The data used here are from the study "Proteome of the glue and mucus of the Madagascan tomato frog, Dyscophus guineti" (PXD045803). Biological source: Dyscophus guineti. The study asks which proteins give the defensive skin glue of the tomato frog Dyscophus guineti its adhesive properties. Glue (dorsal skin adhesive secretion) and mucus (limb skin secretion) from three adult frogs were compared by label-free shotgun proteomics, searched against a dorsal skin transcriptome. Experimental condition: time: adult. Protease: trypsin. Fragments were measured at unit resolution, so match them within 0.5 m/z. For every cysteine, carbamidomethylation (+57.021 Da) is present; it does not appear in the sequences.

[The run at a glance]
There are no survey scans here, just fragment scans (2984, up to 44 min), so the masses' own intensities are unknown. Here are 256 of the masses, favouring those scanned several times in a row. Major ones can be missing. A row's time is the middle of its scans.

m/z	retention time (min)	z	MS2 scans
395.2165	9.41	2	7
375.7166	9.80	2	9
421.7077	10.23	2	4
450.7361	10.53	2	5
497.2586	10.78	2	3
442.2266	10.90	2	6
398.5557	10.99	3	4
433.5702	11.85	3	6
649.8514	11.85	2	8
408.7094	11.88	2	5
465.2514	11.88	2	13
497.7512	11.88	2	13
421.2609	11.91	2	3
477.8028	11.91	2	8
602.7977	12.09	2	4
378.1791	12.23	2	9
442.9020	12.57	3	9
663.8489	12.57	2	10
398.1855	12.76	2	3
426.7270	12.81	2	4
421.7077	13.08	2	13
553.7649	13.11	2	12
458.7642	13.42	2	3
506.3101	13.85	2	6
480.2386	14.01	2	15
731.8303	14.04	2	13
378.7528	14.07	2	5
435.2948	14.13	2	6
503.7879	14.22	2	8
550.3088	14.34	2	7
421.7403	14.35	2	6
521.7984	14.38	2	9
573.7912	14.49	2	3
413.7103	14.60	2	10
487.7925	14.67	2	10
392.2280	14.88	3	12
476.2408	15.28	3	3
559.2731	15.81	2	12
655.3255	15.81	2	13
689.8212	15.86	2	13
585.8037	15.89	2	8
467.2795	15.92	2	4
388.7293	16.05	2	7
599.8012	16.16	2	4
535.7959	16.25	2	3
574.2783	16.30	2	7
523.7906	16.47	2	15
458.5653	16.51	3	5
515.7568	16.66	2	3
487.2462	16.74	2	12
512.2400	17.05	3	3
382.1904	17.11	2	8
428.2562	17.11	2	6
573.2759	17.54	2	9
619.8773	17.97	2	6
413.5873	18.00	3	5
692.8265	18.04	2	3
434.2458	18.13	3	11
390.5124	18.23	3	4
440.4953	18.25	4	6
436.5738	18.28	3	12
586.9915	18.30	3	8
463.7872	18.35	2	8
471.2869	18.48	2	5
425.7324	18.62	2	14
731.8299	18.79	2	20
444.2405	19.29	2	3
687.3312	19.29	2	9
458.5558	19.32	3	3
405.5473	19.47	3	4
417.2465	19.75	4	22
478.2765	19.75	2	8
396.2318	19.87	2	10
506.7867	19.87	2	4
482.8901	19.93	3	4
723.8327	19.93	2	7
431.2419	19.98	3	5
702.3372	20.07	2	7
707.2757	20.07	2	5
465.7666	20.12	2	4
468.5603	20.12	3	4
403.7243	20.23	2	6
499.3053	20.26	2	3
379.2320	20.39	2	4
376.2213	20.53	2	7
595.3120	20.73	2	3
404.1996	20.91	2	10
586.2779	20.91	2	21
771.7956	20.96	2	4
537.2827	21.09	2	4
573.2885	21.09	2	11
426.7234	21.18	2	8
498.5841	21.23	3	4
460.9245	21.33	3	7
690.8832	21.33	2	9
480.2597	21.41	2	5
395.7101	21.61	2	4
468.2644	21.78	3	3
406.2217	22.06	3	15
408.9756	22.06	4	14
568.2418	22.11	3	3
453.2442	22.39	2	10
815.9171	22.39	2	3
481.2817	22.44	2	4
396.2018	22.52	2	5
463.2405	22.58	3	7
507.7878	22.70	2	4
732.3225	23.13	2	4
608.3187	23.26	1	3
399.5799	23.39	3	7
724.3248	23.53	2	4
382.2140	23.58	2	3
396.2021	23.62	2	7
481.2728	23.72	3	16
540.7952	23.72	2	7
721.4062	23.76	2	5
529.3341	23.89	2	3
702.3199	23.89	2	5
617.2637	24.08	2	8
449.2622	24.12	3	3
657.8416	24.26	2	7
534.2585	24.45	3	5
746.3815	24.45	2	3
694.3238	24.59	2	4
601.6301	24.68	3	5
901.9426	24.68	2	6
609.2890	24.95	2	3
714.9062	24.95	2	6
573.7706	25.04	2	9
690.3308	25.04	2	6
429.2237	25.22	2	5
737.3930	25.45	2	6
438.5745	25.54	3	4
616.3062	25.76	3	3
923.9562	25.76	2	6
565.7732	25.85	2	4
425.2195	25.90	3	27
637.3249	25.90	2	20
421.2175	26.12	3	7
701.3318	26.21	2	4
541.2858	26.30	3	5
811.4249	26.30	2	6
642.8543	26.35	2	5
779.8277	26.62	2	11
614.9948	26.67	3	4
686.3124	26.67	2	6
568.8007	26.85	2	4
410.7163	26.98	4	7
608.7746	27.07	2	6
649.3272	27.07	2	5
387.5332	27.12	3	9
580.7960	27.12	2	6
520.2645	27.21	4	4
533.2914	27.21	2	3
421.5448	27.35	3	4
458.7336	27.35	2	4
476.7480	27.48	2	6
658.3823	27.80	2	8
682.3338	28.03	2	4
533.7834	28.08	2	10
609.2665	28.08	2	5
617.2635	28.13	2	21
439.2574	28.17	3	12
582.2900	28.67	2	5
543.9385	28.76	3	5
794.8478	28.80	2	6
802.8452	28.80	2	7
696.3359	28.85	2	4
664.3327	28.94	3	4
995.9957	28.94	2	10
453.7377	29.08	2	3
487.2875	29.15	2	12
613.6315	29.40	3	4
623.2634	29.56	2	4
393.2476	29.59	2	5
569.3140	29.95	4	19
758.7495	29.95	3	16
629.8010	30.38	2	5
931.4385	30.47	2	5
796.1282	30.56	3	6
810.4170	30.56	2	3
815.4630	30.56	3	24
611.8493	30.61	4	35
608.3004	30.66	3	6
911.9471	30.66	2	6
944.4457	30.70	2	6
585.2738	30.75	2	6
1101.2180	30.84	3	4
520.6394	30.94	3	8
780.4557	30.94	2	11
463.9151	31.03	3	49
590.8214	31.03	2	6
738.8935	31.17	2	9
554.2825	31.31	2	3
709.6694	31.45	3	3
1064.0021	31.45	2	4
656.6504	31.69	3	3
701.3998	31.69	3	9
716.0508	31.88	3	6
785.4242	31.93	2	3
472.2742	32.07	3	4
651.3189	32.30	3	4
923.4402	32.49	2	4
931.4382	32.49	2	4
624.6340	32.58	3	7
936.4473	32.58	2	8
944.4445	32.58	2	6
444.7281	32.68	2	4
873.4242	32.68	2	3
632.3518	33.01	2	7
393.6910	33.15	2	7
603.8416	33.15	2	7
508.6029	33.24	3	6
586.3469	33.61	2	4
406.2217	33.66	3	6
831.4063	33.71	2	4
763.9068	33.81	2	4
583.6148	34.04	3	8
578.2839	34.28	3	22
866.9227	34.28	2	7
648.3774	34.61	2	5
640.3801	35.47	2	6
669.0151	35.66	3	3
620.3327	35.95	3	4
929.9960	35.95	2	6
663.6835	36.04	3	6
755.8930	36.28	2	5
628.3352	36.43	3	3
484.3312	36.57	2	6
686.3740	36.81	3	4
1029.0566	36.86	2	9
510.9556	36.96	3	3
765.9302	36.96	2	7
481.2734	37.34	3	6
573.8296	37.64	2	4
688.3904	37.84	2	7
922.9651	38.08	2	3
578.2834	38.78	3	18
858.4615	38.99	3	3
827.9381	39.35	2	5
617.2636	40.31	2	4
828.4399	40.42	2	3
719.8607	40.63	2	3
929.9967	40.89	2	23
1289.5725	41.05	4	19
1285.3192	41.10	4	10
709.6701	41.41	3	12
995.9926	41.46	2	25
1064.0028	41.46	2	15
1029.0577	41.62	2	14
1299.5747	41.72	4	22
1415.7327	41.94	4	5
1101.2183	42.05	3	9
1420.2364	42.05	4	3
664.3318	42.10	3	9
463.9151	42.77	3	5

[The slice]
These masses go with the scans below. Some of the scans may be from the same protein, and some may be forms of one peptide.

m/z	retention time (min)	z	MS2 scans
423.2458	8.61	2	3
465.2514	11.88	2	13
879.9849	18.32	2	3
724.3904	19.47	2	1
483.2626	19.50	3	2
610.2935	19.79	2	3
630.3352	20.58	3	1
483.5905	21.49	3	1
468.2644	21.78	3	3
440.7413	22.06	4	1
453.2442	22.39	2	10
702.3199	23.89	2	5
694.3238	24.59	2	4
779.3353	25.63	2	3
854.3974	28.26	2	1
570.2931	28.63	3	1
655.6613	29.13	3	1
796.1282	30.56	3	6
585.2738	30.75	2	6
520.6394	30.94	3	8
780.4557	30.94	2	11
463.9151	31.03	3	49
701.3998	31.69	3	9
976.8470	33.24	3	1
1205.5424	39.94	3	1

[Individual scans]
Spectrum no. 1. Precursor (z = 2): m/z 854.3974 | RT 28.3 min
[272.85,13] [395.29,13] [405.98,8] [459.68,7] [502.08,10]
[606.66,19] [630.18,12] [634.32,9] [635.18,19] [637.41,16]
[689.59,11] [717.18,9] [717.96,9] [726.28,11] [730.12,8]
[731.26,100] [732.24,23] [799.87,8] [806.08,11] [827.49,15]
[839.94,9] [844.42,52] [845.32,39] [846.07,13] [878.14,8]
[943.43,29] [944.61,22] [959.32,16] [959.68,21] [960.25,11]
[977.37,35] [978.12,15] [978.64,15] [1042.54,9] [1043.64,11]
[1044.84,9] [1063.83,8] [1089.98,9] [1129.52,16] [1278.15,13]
Peak annotations:
m/z 634.32: y6
m/z 731.26: y7 +P
m/z 844.42: y8 +L
m/z 943.43: y9 +V
m/z 1042.54: y10 +V
m/z 1129.52: y11 +S
m/z 977.37: b10
m/z 959.32: b10-H2O
m/z 732.24: y7 13C
m/z 944.61: y9 13C
Peptide candidates: {"GDSGDM(+15.99)SVVLPSDSLGR": "very likely, 90%"}

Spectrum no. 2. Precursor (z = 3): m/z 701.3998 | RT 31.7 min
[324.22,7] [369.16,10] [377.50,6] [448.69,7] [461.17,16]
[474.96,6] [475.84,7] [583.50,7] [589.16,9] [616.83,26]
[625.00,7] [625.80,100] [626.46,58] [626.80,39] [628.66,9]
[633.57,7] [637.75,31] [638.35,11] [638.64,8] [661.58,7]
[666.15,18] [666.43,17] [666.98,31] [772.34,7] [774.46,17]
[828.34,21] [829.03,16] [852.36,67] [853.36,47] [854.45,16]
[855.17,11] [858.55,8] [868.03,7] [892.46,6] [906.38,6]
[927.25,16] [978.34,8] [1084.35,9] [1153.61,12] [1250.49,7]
Peak annotations:
m/z 828.34: y8
m/z 927.25: y9 +V
m/z 1153.61: y11 +PE
m/z 1250.49: y12 +P
m/z 625.80: y12++
m/z 858.55: y16++
m/z 852.36: b8
m/z 637.75: b12++
m/z 666.43: b13++ +G
m/z 774.46: b15++ +SE
m/z 978.34: b19++
m/z 616.83: y12-H2O++
m/z 369.16: b4-H2O
m/z 628.66: b12-H2O++
m/z 853.36: b8 13C
Peptide candidates: {"GETVRVPIPPEVGSEPVVIK": "very likely, 90%"}

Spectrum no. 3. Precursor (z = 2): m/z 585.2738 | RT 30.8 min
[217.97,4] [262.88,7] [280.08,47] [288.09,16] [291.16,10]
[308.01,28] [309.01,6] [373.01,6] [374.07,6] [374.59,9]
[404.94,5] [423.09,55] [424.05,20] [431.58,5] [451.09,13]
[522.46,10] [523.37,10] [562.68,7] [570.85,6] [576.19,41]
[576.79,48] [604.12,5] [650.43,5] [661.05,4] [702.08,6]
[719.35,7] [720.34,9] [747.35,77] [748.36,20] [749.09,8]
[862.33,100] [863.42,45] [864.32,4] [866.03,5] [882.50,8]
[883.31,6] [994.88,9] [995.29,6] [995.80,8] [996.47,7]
Peak annotations:
m/z 288.09: y2 +LR
m/z 451.09: y3 +Y
m/z 522.46: y4 +A
m/z 650.43: y5 +Q
m/z 747.35: y6 +P
m/z 374.59: y6++
m/z 862.33: y7 +D
m/z 431.58: y7++
m/z 308.01: b2 +CF
m/z 423.09: b3 +D
m/z 719.35: b6 +PQA
m/z 882.50: b7 +Y
m/z 995.29: b8 +L
m/z 404.94: b3-H2O
m/z 702.08: b6-NH3
m/z 280.08: a2
m/z 576.19: precursor-H2O++
m/z 424.05: b3 13C
m/z 748.36: y6 13C
m/z 863.42: y7 13C
Peptide candidates: {"CFDPQAYLR": "near certain, 99%"}

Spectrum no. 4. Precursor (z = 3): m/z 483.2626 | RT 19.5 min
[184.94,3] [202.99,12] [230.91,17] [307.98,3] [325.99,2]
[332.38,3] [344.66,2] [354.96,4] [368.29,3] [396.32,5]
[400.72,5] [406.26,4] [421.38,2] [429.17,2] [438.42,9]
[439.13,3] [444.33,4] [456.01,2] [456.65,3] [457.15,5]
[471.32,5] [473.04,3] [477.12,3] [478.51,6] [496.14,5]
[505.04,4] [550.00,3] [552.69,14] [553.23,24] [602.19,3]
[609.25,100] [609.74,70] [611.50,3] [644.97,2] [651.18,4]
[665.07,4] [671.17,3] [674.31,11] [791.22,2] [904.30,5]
Peak annotations:
m/z 505.04: y4
m/z 791.22: y7 +GTK
m/z 396.32: y7++
m/z 496.14: y9++ +VT
m/z 553.23: y10++ +L
m/z 609.25: y11++ +L
m/z 674.31: y12++ +E
m/z 230.91: b2 +TE
m/z 457.15: b4 +LL
m/z 438.42: y8-NH3++
m/z 325.99: b3-H2O
m/z 439.13: b4-H2O
m/z 202.99: a2
Peptide candidates: {"TELLVTGTKDNTR": "near certain, 99%"}

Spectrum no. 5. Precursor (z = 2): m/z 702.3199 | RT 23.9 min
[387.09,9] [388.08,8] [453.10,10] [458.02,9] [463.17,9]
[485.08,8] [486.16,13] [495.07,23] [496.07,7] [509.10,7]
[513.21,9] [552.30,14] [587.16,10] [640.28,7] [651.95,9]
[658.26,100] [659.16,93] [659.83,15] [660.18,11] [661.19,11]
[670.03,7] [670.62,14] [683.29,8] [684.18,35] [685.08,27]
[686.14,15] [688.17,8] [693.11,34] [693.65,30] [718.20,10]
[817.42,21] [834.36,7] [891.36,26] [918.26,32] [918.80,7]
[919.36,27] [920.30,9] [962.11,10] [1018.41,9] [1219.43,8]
Peak annotations:
m/z 718.20: y6
m/z 817.42: y7 +V
m/z 918.26: y8 +T
m/z 509.10: y9++ +V
m/z 1219.43: y11 +SD
m/z 387.09: b4
m/z 486.16: b5 +V
m/z 587.16: b6 +T
m/z 693.11: precursor-H2O++
Peptide candidates: {"SPSDVTVM(+15.99)SSSYK": "near certain, 99%"}

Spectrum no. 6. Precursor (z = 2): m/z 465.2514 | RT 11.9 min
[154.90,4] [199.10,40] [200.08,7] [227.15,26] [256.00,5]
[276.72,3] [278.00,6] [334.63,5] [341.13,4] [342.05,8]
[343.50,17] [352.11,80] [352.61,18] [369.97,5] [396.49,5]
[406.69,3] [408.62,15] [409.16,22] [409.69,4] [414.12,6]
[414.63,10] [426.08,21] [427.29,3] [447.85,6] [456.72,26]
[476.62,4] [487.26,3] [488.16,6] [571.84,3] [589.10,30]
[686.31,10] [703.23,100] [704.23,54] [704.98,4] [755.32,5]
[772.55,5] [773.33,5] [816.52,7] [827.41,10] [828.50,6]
Peak annotations:
m/z 426.08: y3 +NHR
m/z 589.10: y4 +Y
m/z 703.23: y5 +N
m/z 352.11: y5++
m/z 816.52: y6 +I
m/z 408.62: y6++
m/z 227.15: b2 +II
m/z 341.13: b3 +N
m/z 755.32: b6 +YNH
m/z 686.31: y5-NH3
m/z 487.26: b4-NH3
m/z 199.10: a2
m/z 704.23: y5 13C
Peptide candidates: {"IINYNHR": "near certain, 99%"}

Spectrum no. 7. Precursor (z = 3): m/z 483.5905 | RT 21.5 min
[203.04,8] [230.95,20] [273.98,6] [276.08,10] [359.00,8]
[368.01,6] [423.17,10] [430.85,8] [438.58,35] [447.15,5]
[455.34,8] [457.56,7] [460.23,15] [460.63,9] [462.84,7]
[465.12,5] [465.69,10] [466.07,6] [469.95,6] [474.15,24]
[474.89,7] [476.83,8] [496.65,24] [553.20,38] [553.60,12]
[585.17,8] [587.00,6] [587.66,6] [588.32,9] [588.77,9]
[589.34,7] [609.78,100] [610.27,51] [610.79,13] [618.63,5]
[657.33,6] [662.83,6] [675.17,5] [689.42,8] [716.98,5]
Peak annotations:
m/z 276.08: y2 +TR
m/z 447.15: y8++
m/z 496.65: y9++ +V
m/z 553.20: y10++ +L
m/z 609.78: y11++ +L
m/z 230.95: b2 +TE
m/z 657.33: b6
m/z 203.04: a2
Peptide candidates: {"TELLVTGTKDN(+0.98)TR": "very likely, 90%"}

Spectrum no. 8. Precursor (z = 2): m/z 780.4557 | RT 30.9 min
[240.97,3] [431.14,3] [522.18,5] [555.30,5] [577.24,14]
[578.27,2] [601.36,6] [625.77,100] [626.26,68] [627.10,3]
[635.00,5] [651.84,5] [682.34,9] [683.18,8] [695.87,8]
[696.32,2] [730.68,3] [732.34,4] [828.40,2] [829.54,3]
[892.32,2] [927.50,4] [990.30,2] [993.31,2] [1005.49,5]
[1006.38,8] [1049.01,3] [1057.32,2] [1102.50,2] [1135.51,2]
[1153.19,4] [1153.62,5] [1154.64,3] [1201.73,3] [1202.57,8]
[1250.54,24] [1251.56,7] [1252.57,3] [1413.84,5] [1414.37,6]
Against scan 2, this peptide measures about 542.28 Da lighter. Shared peaks include that scan's y8, y9, y11, y12 and y12++.
Peak annotations:
m/z 555.30: y5
m/z 828.40: y8 +GSE
m/z 927.50: y9 +V
m/z 1153.62: y11 +PE
m/z 577.24: y11++
m/z 1250.54: y12 +P
m/z 625.77: y12++
m/z 682.34: y13++ +I
m/z 732.34: b7
m/z 1005.49: b10 +GSE
m/z 1102.50: b11 +P
m/z 1201.73: b12 +V
m/z 1413.84: b14 +VI
m/z 1135.51: y11-H2O
m/z 1154.64: y11 13C
m/z 1251.56: y12 13C
Peptide candidates: {"VPIPPEVGSEPVVIK": "near certain, 99%"}

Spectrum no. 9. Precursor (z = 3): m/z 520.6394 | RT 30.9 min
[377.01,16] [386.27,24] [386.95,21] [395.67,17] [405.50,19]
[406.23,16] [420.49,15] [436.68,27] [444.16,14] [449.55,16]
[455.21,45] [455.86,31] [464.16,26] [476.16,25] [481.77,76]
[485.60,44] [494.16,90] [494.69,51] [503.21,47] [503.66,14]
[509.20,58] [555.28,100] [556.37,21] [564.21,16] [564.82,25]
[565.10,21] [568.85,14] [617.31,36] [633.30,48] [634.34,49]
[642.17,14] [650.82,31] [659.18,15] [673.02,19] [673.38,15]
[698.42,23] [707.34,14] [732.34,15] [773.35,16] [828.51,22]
The same neutral mass as scan 8, in a different charge state and at about the same time. Shared peaks include that scan's b7, y5 and y8.
Peak annotations:
m/z 555.28: y5
m/z 828.51: y8 +GSE
m/z 464.16: y9++ +V
m/z 633.30: b6
m/z 732.34: b7 +V
m/z 503.21: b10++ +GSE
m/z 650.82: b13++ +PVV
m/z 707.34: b14++ +I
m/z 386.27: y7++ or b8-H2O++
m/z 556.37: y5 13C
Peptide candidates: {"VPIPPEVGSEPVVIK": "very likely, 90%"}

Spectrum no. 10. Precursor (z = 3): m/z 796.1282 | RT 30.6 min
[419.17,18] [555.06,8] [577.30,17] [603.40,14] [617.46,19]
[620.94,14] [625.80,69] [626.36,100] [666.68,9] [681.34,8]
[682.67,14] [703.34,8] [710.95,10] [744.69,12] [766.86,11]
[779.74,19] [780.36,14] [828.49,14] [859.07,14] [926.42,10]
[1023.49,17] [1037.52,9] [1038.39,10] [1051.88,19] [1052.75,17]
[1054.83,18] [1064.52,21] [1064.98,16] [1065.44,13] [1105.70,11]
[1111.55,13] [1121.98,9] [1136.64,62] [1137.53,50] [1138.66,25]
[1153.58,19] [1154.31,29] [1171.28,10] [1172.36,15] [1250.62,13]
Compared with scan 2, the neutral mass is about 284.19 Da heavier. The peaks in common include scan 2's y8, y11, y12 and y12++. Moved by the same mass: scan 2's b8 to 1136.64 (b11 here).
Peak annotations:
m/z 828.49: y8
m/z 1153.58: y11 +PEV
m/z 577.30: y11++
m/z 1250.62: y12 +P
m/z 625.80: y12++
m/z 1051.88: y20++
m/z 926.42: b9
m/z 1023.49: b10 +P
m/z 1136.64: b11 +I
m/z 1064.52: b21++
m/z 1111.55: b22-H2O++
m/z 682.67: y13++ or y19+++
m/z 780.36: y15++ or b15++
m/z 1137.53: b11 13C
Peptide candidates: {"VGKGETVRVPIPPEVGSEPVVIK": "very likely, 90%"}

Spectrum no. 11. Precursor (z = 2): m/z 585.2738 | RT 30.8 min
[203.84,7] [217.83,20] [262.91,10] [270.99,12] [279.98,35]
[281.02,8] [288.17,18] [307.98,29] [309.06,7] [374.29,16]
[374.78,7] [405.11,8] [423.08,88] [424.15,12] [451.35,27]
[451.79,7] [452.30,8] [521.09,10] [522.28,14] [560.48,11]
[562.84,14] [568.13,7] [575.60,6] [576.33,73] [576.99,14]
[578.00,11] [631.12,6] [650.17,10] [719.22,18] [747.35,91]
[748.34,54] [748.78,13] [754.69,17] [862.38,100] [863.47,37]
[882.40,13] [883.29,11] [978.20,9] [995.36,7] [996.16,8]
Same precursor as scan 3 and at about the same time. Recurring here: that scan's b7, b8, y2, y3, y4, y6, y6++ and y7.
Peak annotations:
m/z 288.17: y2 +LR
m/z 451.35: y3 +Y
m/z 522.28: y4 +A
m/z 747.35: y6 +PQ
m/z 374.29: y6++
m/z 862.38: y7 +D
m/z 307.98: b2 +CF
m/z 423.08: b3 +D
m/z 719.22: b6 +PQA
m/z 882.40: b7 +Y
m/z 995.36: b8 +L
m/z 405.11: b3-H2O
m/z 631.12: b5-NH3
m/z 279.98: a2
m/z 576.33: precursor-H2O++
m/z 424.15: b3 13C
m/z 748.34: y6 13C
m/z 863.47: y7 13C
Peptide candidates: {"CFDPQAYLR": "near certain, 99%"}

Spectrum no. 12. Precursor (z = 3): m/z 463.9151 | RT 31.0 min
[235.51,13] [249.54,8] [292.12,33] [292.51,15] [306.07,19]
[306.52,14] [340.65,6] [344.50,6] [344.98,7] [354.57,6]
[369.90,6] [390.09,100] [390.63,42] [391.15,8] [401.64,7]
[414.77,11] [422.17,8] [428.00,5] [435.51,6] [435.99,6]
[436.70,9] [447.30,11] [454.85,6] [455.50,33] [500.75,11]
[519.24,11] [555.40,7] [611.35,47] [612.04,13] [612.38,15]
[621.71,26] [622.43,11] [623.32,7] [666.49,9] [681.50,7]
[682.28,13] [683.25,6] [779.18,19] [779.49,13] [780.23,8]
Peak annotations:
m/z 519.24: y4
m/z 682.28: y5 +Y
m/z 779.18: y6 +P
m/z 390.63: y6++
m/z 621.71: y10++
m/z 611.35: b5
m/z 306.07: b5++
m/z 436.70: b7++ +PY
m/z 500.75: b8++ +E
m/z 683.25: y5 13C
Peptide candidates: {"FPRPIPYEGWK": "near certain, 99%"}

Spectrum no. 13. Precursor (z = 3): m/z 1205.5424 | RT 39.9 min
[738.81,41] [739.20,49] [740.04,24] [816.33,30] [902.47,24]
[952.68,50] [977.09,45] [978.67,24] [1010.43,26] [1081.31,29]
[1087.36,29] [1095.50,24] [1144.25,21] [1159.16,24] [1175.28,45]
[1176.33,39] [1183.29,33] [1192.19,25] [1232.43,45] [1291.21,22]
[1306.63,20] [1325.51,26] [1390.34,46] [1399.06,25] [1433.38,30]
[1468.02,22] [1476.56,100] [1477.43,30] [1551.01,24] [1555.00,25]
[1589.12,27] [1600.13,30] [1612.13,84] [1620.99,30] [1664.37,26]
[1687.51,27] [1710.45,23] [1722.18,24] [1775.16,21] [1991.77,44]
Peak annotations:
m/z 1175.28: y10
m/z 1232.43: y11 +G
m/z 1476.56: y13 +PF
m/z 739.20: y13++
m/z 1710.45: y15 +SM(+15.99)
m/z 977.09: y17++ +LE
m/z 1399.06: y24++
m/z 1291.21: b11
m/z 952.68: b16++
m/z 1991.77: b17 +S
m/z 1192.19: b20++ +M(+15.99)PF
m/z 1600.13: b28++
m/z 1664.37: b29++ +E
m/z 1144.25: b10-H2O
m/z 1176.33: y10 13C
m/z 1477.43: y13 13C
Peptide candidates: {"NTCIQNSWGTEELELESM(+15.99)PFGPGDNFEVEIR": "very likely, 90%"}

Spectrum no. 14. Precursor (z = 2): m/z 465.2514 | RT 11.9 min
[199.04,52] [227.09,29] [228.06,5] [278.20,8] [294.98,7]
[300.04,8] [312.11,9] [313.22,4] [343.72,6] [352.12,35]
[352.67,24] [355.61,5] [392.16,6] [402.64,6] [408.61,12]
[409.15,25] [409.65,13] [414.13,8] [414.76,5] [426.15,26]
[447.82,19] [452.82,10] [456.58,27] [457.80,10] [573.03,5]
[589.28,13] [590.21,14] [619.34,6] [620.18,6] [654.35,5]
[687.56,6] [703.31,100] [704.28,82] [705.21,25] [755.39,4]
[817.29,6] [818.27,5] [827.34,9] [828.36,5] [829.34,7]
Same precursor as scan 6 and at about the same time. Recurring here: scan 6's b2, b6, y3, y4, y5, y5++ and y6++.
Peak annotations:
m/z 312.11: y2 +HR
m/z 426.15: y3 +N
m/z 589.28: y4 +Y
m/z 703.31: y5 +N
m/z 352.12: y5++
m/z 408.61: y6++ +I
m/z 227.09: b2 +II
m/z 755.39: b6
m/z 199.04: a2
Peptide candidates: {"IINYNHR": "near certain, 99%"}

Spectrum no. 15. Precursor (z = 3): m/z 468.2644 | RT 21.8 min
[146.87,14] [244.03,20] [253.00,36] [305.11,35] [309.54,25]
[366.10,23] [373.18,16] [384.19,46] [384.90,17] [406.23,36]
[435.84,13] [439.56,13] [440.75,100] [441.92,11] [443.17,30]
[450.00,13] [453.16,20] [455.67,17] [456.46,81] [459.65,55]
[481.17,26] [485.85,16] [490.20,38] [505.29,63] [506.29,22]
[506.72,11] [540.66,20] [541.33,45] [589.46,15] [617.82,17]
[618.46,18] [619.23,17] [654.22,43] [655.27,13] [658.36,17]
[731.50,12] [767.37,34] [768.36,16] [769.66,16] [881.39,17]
Peak annotations:
m/z 146.87: y1 +K
m/z 305.11: y3 +GT
m/z 406.23: y4 +T
m/z 505.29: y5 +V
m/z 618.46: y6 +L
m/z 309.54: y6++
m/z 731.50: y7 +L
m/z 366.10: y7++
m/z 481.17: y9++ +TE
m/z 450.00: b8++
m/z 384.19: b7-H2O++
m/z 440.75: b8-H2O++
m/z 506.29: y5 13C
Peptide candidates: {"EPSKTELLVTGTK": "near certain, 99%"}

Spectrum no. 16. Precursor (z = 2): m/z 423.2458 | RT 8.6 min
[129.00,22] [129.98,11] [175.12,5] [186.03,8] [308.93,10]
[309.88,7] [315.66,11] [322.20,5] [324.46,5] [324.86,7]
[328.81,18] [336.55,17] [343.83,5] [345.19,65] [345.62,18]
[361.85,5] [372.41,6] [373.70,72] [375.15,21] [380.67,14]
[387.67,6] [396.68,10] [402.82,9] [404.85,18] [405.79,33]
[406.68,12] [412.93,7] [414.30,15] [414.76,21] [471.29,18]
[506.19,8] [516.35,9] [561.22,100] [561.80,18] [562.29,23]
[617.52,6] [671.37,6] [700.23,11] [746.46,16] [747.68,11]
Peak annotations:
m/z 175.12: y1 +R
m/z 375.15: y3 +TV
m/z 561.22: y5 +GE
m/z 345.19: y6++ +K
m/z 746.46: y7 +G
m/z 373.70: y7++
m/z 471.29: b5
m/z 129.00: a2
m/z 414.30: precursor-H2O++
Peptide candidates: {"VGKGETVR": "near certain, 99%"}

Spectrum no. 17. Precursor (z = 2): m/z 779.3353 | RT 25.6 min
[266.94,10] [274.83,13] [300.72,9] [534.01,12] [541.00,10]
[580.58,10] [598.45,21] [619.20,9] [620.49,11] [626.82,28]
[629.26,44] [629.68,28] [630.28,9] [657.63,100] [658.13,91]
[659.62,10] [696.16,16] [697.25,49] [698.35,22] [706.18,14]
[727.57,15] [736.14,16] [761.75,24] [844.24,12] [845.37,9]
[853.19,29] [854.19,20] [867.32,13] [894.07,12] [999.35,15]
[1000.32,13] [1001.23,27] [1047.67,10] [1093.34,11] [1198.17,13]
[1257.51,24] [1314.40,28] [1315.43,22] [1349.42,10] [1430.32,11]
Peak annotations:
m/z 534.01: y5
m/z 697.25: y6 +Y
m/z 853.19: y8 +GV
m/z 580.58: y10++ +CF
m/z 1257.51: y11 +P
m/z 629.26: y11++
m/z 1314.40: y12 +G
m/z 657.63: y12++
m/z 541.00: b5-NH3
m/z 844.24: b8-NH3
m/z 1093.34: b10-H2O
m/z 698.35: y6 13C
m/z 854.19: y8 13C
m/z 1315.43: y12 13C
Peptide candidates: {"NEGPCFGVYSNGEK": "near certain, 99%"}

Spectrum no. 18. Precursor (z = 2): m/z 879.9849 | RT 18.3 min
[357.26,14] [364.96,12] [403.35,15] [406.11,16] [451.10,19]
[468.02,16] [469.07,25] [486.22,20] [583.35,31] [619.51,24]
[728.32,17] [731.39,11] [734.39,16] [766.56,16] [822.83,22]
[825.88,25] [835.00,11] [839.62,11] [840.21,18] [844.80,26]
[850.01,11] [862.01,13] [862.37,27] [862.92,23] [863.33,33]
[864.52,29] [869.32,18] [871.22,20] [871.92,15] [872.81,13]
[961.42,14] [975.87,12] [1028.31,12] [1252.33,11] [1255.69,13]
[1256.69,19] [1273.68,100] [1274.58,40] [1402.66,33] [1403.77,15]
Peak annotations:
m/z 406.11: y4
m/z 731.39: y7 +LLV
m/z 961.42: y9 +TE
m/z 1273.68: y12 +PSK
m/z 1402.66: y13 +E
m/z 822.83: y15++ +NK
m/z 357.26: b3 +NNK
m/z 486.22: b4 +E
m/z 583.35: b5 +P
m/z 1028.31: b9
m/z 1255.69: y12-H2O
m/z 1256.69: y12-NH3
m/z 468.02: b4-H2O
m/z 469.07: b4-NH3
m/z 871.22: precursor-H2O++
m/z 1274.58: y12 13C
m/z 1403.77: y13 13C
Peptide candidates: {"NNKEPSKTELLVTGTK": "near certain, 99%"}

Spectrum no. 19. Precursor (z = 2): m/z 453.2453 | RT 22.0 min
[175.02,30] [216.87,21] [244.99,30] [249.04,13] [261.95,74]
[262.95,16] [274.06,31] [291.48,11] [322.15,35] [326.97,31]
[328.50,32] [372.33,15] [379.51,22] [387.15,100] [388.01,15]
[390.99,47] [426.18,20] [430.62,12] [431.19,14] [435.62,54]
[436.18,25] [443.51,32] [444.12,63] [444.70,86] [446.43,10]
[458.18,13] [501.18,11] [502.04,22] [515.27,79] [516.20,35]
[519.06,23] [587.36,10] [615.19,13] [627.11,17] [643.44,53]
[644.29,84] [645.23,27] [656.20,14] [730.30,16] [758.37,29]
Peak annotations:
m/z 175.02: y1 +R
m/z 274.06: y2 +V
m/z 387.15: y3 +I
m/z 458.18: y4 +A
m/z 515.27: y5 +G
m/z 644.29: y6 +Q(+0.98)
m/z 758.37: y7 +N
m/z 379.51: y7++
m/z 261.95: b2 +FN
m/z 390.99: b3 +Q(+0.98)
m/z 519.06: b5 +GA
m/z 244.99: b2-NH3
m/z 501.18: b5-H2O
m/z 502.04: b5-NH3
m/z 615.19: b6-NH3
m/z 444.12: precursor-H2O++
m/z 388.01: y3 13C
m/z 516.20: y5 13C
m/z 645.23: y6 13C
Peptide candidates: {"FNQ(+0.98)GAIVR": "toss-up, 55%", "FN(+0.98)QGAIVR": "toss-up, 45%"}

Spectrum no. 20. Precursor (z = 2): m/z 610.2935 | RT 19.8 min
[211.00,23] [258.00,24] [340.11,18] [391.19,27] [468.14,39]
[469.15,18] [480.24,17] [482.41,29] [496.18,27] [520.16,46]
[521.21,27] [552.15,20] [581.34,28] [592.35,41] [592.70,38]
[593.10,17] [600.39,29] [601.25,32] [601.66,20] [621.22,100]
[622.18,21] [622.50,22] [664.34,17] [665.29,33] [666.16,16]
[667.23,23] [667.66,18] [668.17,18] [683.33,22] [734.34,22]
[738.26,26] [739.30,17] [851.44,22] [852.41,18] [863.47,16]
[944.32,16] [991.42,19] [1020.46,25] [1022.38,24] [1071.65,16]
Peak annotations: nothing assigned
Peptide candidates: none found

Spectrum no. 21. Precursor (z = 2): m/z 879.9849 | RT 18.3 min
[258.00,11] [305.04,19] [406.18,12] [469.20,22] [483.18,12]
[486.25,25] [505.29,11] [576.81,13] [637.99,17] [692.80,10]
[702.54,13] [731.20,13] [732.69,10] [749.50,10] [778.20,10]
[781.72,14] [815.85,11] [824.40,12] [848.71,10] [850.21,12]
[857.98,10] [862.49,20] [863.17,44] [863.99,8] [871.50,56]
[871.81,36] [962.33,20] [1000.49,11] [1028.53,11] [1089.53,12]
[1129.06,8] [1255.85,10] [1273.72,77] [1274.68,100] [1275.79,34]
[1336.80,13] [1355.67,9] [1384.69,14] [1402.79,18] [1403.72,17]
The same precursor as scan 18 and at about the same time. Shared peaks include scan 18's b4, b9, y4, y7, y12 and y13.
Peak annotations:
m/z 305.04: y3 +GTK
m/z 406.18: y4 +T
m/z 505.29: y5 +V
m/z 731.20: y7 +LL
m/z 1089.53: y10 +KTE
m/z 1273.72: y12 +PS
m/z 1402.79: y13 +E
m/z 486.25: b4
m/z 1028.53: b9
m/z 1384.69: y13-H2O
m/z 469.20: b4-NH3
m/z 1336.80: b12-NH3
m/z 1000.49: a9
m/z 871.81: precursor-NH3++
m/z 1403.72: y13 13C
Peptide candidates: {"NNKEPSKTELLVTGTK": "very likely, 90%"}

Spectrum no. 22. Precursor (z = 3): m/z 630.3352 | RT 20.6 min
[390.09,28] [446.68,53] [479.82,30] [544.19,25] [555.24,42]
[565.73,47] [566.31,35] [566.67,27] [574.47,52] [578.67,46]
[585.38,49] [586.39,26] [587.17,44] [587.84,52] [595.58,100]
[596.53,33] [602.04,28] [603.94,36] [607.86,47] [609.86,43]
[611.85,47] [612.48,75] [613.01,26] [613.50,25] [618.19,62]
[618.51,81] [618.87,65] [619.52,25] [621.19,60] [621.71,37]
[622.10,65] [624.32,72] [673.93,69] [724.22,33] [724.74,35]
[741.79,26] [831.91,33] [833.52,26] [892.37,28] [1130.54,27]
Peak annotations:
m/z 390.09: y3 +NTR
m/z 892.37: y8
m/z 446.68: y8++
m/z 673.93: y12++
m/z 724.74: y13++ +T
m/z 831.91: y15++ +SK
m/z 555.24: y15+++
m/z 578.67: b11++
m/z 544.19: y10-H2O++ or y10-NH3++
m/z 741.79: b14-H2O++ or b14-NH3++
m/z 624.32: precursor-H2O+++
Peptide candidates: {"EPSKTELLVTGTKDNTR": "toss-up, 50%"}

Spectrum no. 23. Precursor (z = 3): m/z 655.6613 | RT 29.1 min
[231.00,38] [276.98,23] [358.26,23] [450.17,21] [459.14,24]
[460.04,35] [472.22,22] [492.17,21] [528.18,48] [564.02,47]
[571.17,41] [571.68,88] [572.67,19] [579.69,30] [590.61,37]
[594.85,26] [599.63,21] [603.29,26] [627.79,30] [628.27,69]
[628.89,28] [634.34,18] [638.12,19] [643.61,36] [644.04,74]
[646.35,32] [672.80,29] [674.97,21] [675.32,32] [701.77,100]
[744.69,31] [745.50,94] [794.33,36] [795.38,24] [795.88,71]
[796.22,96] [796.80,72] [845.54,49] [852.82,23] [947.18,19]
Peak annotations:
m/z 460.04: y4
m/z 571.68: y10++
m/z 628.27: y11++ +L
m/z 701.77: y12++ +F
m/z 795.88: y14++ +TS
m/z 276.98: b2 +EF
m/z 358.26: b3-H2O
m/z 459.14: b4-H2O
m/z 564.02: y15+++ or b5
m/z 744.69: y13++ or b13-H2O++
Peptide candidates: {"EFVTSFLPNNNNKEPSK": "very likely, 90%"}

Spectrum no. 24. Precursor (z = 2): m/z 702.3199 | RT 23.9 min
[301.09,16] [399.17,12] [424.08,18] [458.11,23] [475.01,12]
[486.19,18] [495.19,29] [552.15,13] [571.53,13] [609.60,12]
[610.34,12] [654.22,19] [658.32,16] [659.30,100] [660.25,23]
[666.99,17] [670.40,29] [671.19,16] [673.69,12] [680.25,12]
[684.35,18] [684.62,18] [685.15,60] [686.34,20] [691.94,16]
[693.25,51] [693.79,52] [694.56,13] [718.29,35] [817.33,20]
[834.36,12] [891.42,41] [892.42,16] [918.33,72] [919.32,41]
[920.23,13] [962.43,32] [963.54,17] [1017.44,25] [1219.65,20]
The same precursor as scan 5 and at about the same time. The peaks in common include scan 5's b5, y6, y7, y8 and y11.
Peak annotations:
m/z 718.29: y6
m/z 817.33: y7 +V
m/z 918.33: y8 +T
m/z 1017.44: y9 +V
m/z 1219.65: y11 +SD
m/z 610.34: y11++
m/z 659.30: y12++ +P
m/z 486.19: b5
m/z 686.34: b7 +TV
m/z 458.11: a5
m/z 658.32: a7
m/z 693.25: precursor-H2O++
m/z 919.32: y8 13C
Peptide candidates: {"SPSDVTVM(+15.99)SSSYK": "near certain, 99%"}

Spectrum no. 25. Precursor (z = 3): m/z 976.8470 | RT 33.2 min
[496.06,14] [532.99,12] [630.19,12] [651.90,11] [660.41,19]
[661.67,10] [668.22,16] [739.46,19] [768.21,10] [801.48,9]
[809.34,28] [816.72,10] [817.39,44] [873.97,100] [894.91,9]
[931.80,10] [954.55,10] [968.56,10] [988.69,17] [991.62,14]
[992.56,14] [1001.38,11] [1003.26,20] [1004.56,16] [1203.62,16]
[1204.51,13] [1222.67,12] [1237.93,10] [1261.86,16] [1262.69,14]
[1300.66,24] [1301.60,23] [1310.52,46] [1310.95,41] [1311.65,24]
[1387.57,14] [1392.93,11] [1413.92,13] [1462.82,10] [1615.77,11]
Peak annotations:
m/z 801.48: y7
m/z 1001.38: y9 +VT
m/z 1203.62: y11 +SD
m/z 1387.57: y13 +SP
m/z 809.34: y23+++
m/z 1261.86: y24++ +P
m/z 873.97: y25+++ +P
m/z 1413.92: b14
m/z 1300.66: y12 or b13
m/z 1310.52: b26++ or y25++
m/z 1204.51: y11 13C
Peptide candidates: {"VPIPPEVGSEPVVIKSPSDVTVMSSSYK": "very likely, 90%"}

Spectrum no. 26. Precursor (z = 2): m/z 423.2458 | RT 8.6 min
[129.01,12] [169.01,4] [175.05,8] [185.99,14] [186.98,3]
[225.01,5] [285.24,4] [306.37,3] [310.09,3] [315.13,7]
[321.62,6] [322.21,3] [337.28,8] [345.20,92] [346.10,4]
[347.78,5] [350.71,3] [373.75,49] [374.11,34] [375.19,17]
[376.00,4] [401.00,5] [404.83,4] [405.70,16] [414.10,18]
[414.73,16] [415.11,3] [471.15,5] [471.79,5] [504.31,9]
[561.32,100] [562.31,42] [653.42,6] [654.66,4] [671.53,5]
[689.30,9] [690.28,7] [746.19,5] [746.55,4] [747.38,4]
Same precursor as scan 16 and at about the same time. Recurring here: that scan's b5, y1, y5, y6++, y7 and y7++.
Peak annotations:
m/z 175.05: y1 +R
m/z 504.31: y4 +ETV
m/z 561.32: y5 +G
m/z 689.30: y6 +K
m/z 345.20: y6++
m/z 746.55: y7 +G
m/z 373.75: y7++
m/z 285.24: b3 +VGK
m/z 471.15: b5 +GE
m/z 653.42: b7-H2O
m/z 129.01: a2
m/z 414.10: precursor-H2O++
m/z 562.31: y5 13C
Peptide candidates: {"VGKGETVR": "near certain, 99%"}

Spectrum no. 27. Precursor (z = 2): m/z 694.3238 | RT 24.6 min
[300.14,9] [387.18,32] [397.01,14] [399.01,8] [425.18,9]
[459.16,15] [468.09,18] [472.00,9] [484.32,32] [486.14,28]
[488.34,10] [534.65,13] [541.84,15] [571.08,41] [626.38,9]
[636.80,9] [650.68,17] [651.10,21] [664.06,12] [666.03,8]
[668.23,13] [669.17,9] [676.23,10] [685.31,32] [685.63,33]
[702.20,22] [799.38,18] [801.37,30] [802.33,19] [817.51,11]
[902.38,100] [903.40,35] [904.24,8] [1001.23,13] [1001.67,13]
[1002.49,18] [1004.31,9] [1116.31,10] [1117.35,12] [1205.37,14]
Against scan 5, this peptide measures about 15.99 Da lighter. Recurring here: scan 5's b4 and b5. Shifted by that mass: that scan's y6 to 702.20, y7 to 801.37, y8 to 902.38.
Peak annotations:
m/z 397.01: y3 +SYK
m/z 484.32: y4 +S
m/z 571.08: y5 +S
m/z 702.20: y6 +M
m/z 801.37: y7 +V
m/z 902.38: y8 +T
m/z 1001.67: y9 +V
m/z 1116.31: y10 +D
m/z 650.68: y12++ +PS
m/z 387.18: b4
m/z 486.14: b5 +V
m/z 817.51: b8 +TVM
m/z 468.09: b5-H2O
m/z 668.23: b7-H2O
m/z 799.38: b8-H2O
m/z 685.63: precursor-H2O++
m/z 802.33: y7 13C
m/z 903.40: y8 13C
Peptide candidates: {"SPSDVTVMSSSYK": "near certain, 99%"}

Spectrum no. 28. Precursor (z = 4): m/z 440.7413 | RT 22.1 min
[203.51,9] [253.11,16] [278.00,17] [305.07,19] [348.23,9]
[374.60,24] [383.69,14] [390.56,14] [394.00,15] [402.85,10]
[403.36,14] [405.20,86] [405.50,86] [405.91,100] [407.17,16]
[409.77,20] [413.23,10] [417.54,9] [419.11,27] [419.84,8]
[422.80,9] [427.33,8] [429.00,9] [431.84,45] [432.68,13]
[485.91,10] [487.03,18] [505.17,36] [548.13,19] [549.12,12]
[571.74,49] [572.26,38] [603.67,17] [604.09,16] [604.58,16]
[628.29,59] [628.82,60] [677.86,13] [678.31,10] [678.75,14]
Peak annotations:
m/z 305.07: y3 +GTK
m/z 405.91: y4 +T
m/z 505.17: y5 +V
m/z 487.03: b4
m/z 571.74: b10++
m/z 628.29: b11++ +L
m/z 677.86: b12++ +V
Peptide candidates: {"N(+0.98)NKEPSKTELLVTGTK": "toss-up, 45%", "NN(+0.98)KEPSKTELLVTGTK": "long shot, 35%"}

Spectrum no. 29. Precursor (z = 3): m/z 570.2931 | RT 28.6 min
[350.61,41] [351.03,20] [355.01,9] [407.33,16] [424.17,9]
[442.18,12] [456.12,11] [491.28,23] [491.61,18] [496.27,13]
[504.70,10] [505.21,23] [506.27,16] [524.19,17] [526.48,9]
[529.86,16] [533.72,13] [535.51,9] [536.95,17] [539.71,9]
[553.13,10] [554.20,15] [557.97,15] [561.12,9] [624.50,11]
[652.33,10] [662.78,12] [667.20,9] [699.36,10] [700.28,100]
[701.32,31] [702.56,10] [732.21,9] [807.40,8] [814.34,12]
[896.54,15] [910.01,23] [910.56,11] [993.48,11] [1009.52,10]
Peak annotations:
m/z 700.28: y6
m/z 350.61: y6++
m/z 407.33: y7++ +L
m/z 524.19: y9++ +SF
m/z 624.50: y11++ +VT
m/z 896.54: b8
m/z 1009.52: b9 +L
m/z 505.21: b9++
m/z 554.20: b10++ +P
m/z 701.32: y6 13C
Peptide candidates: {"GKEFVTSFLPNNNNK": "very likely, 90%"}

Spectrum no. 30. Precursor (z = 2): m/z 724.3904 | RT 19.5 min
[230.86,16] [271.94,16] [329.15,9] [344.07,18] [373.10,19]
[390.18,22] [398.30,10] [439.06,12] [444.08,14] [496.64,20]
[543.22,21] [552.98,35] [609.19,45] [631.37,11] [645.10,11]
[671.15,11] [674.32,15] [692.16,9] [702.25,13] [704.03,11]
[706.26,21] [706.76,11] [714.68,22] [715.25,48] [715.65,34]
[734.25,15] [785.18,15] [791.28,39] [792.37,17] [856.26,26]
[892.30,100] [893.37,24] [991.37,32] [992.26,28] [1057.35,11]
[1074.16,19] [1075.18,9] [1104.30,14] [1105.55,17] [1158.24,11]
Same neutral mass as scan 4, at another charge and at about the same time. Shared peaks include scan 4's b2, y7, y10++ and y11++.
Peak annotations:
m/z 390.18: y3 +NTR
m/z 734.25: y6 +TKD
m/z 791.28: y7 +G
m/z 892.30: y8 +T
m/z 991.37: y9 +V
m/z 496.64: y9++
m/z 552.98: y10++ +L
m/z 609.19: y11++ +L
m/z 230.86: b2 +TE
m/z 344.07: b3 +L
m/z 373.10: y3-NH3
m/z 439.06: b4-H2O
m/z 715.25: precursor-H2O++
m/z 792.37: y7 13C
m/z 893.37: y8 13C
Peptide candidates: {"TELLVTGTKDNTR": "near certain, 99%"}

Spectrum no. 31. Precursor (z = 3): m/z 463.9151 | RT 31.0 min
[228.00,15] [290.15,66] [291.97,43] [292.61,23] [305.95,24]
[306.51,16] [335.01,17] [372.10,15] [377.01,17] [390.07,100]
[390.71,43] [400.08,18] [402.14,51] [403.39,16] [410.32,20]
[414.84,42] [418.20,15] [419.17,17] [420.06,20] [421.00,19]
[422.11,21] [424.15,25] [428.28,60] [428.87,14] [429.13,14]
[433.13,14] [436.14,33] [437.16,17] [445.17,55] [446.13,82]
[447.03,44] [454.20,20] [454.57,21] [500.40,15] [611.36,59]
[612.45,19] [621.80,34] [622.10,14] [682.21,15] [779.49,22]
The same precursor as scan 12 and at about the same time. The peaks in common include scan 12's b5, b5++, y5, y6 and y10++.
Peak annotations:
m/z 682.21: y5
m/z 779.49: y6 +P
m/z 621.80: y10++
m/z 611.36: b5
m/z 306.51: b5++
m/z 436.14: b7++ +PY
m/z 390.07: y3 or y6++
m/z 612.45: b5 13C
Peptide candidates: {"FPRPIPYEGWK": "near certain, 99%"}

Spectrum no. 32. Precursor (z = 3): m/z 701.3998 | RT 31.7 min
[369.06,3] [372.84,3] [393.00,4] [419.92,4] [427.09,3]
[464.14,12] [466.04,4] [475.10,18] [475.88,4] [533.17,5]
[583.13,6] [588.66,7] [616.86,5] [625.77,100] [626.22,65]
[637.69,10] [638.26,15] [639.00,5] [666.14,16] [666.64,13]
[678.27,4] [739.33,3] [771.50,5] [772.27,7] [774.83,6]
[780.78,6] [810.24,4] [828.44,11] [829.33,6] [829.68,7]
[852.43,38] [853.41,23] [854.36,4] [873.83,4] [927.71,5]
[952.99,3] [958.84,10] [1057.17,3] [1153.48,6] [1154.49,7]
The same precursor as scan 2 and at about the same time. Shared peaks include scan 2's b8, b13++, y8, y11 and y12++.
Peak annotations:
m/z 828.44: y8
m/z 464.14: y9++ +V
m/z 1153.48: y11 +PE
m/z 625.77: y12++ +P
m/z 958.84: y18++
m/z 739.33: b7
m/z 852.43: b8 +I
m/z 475.10: b9++ +P
m/z 638.26: b12++ +PEV
m/z 666.14: b13++ +G
m/z 369.06: b4-H2O
m/z 829.33: y8 13C
m/z 853.41: b8 13C
Peptide candidates: {"GETVRVPIPPEVGSEPVVIK": "very likely, 90%"}

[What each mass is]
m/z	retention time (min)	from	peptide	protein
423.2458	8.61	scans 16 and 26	VGKGETVR	PRIT domain-containing protein (A0AAU7BBB6)
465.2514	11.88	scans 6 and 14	IINYNHR	Galectin (A0AAU7BBE0)
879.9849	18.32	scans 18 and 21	NNKEPSKTELLVTGTK	PRIT domain-containing protein (A0AAU7BBB6)
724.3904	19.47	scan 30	TELLVTGTKDNTR	PRIT domain-containing protein (A0AAU7BBB6)
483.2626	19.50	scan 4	TELLVTGTKDNTR	PRIT domain-containing protein (A0AAU7BBB6)
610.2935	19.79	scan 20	unlabelled	-
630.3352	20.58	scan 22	EPSKTELLVTGTKDNTR (uncertain)	PRIT domain-containing protein (A0AAU7BBB6), if the peptide is right
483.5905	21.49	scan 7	TELLVTGTKDN(+0.98)TR	PRIT domain-containing protein (A0AAU7BBB6)
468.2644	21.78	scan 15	EPSKTELLVTGTK	PRIT domain-containing protein (A0AAU7BBB6)
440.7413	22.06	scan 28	N(+0.98)NKEPSKTELLVTGTK (site uncertain)	PRIT domain-containing protein (A0AAU7BBB6)
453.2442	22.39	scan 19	FNQ(+0.98)GAIVR (site uncertain)	Galectin (A0AAU7BBE0)
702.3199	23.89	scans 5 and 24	SPSDVTVM(+15.99)SSSYK	PRIT domain-containing protein (A0AAU7BBB6)
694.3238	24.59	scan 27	SPSDVTVMSSSYK	PRIT domain-containing protein (A0AAU7BBB6)
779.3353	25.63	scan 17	NEGPCFGVYSNGEK	Galectin (A0AAU7BBE0)
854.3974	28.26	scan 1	GDSGDM(+15.99)SVVLPSDSLGR	PRIT domain-containing protein (A0AAU7BBB6)
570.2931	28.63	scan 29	GKEFVTSFLPNNNNK	PRIT domain-containing protein (A0AAU7BBB6)
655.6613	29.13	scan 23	EFVTSFLPNNNNKEPSK	PRIT domain-containing protein (A0AAU7BBB6)
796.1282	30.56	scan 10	VGKGETVRVPIPPEVGSEPVVIK	PRIT domain-containing protein (A0AAU7BBB6)
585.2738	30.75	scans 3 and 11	CFDPQAYLR	PRIT domain-containing protein (A0AAU7BBB6)
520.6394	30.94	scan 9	VPIPPEVGSEPVVIK	PRIT domain-containing protein (A0AAU7BBB6)
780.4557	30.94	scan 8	VPIPPEVGSEPVVIK	PRIT domain-containing protein (A0AAU7BBB6)
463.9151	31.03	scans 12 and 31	FPRPIPYEGWK	PRIT domain-containing protein (A0AAU7BBB6)
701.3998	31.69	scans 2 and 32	GETVRVPIPPEVGSEPVVIK	PRIT domain-containing protein (A0AAU7BBB6)
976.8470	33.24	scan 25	VPIPPEVGSEPVVIKSPSDVTVMSSSYK	PRIT domain-containing protein (A0AAU7BBB6)
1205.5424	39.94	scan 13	NTCIQNSWGTEELELESM(+15.99)PFGPGDNFEVEIR	Galectin (A0AAU7BBE0)

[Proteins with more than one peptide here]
- Scans 1, 2, 3, 4, 5, 7, 8, 9, 10, 11, 12, 15, 16, 18, 21, 23, 24, 25, 26, 27, 28, 29, 30, 31 and 32: 14 peptides of PRIT domain-containing protein (A0AAU7BBB6, Dyscophus guineti). These scans cover residues 31-39, 69-79, 102-133 and 149-201 of its 3243 residues. Scan 22 may belong here too.
- Scans 6, 13, 14, 17 and 19: 4 peptides of Galectin (A0AAU7BBE0, Dyscophus guineti). These scans cover residues 64-123 of its 145 residues.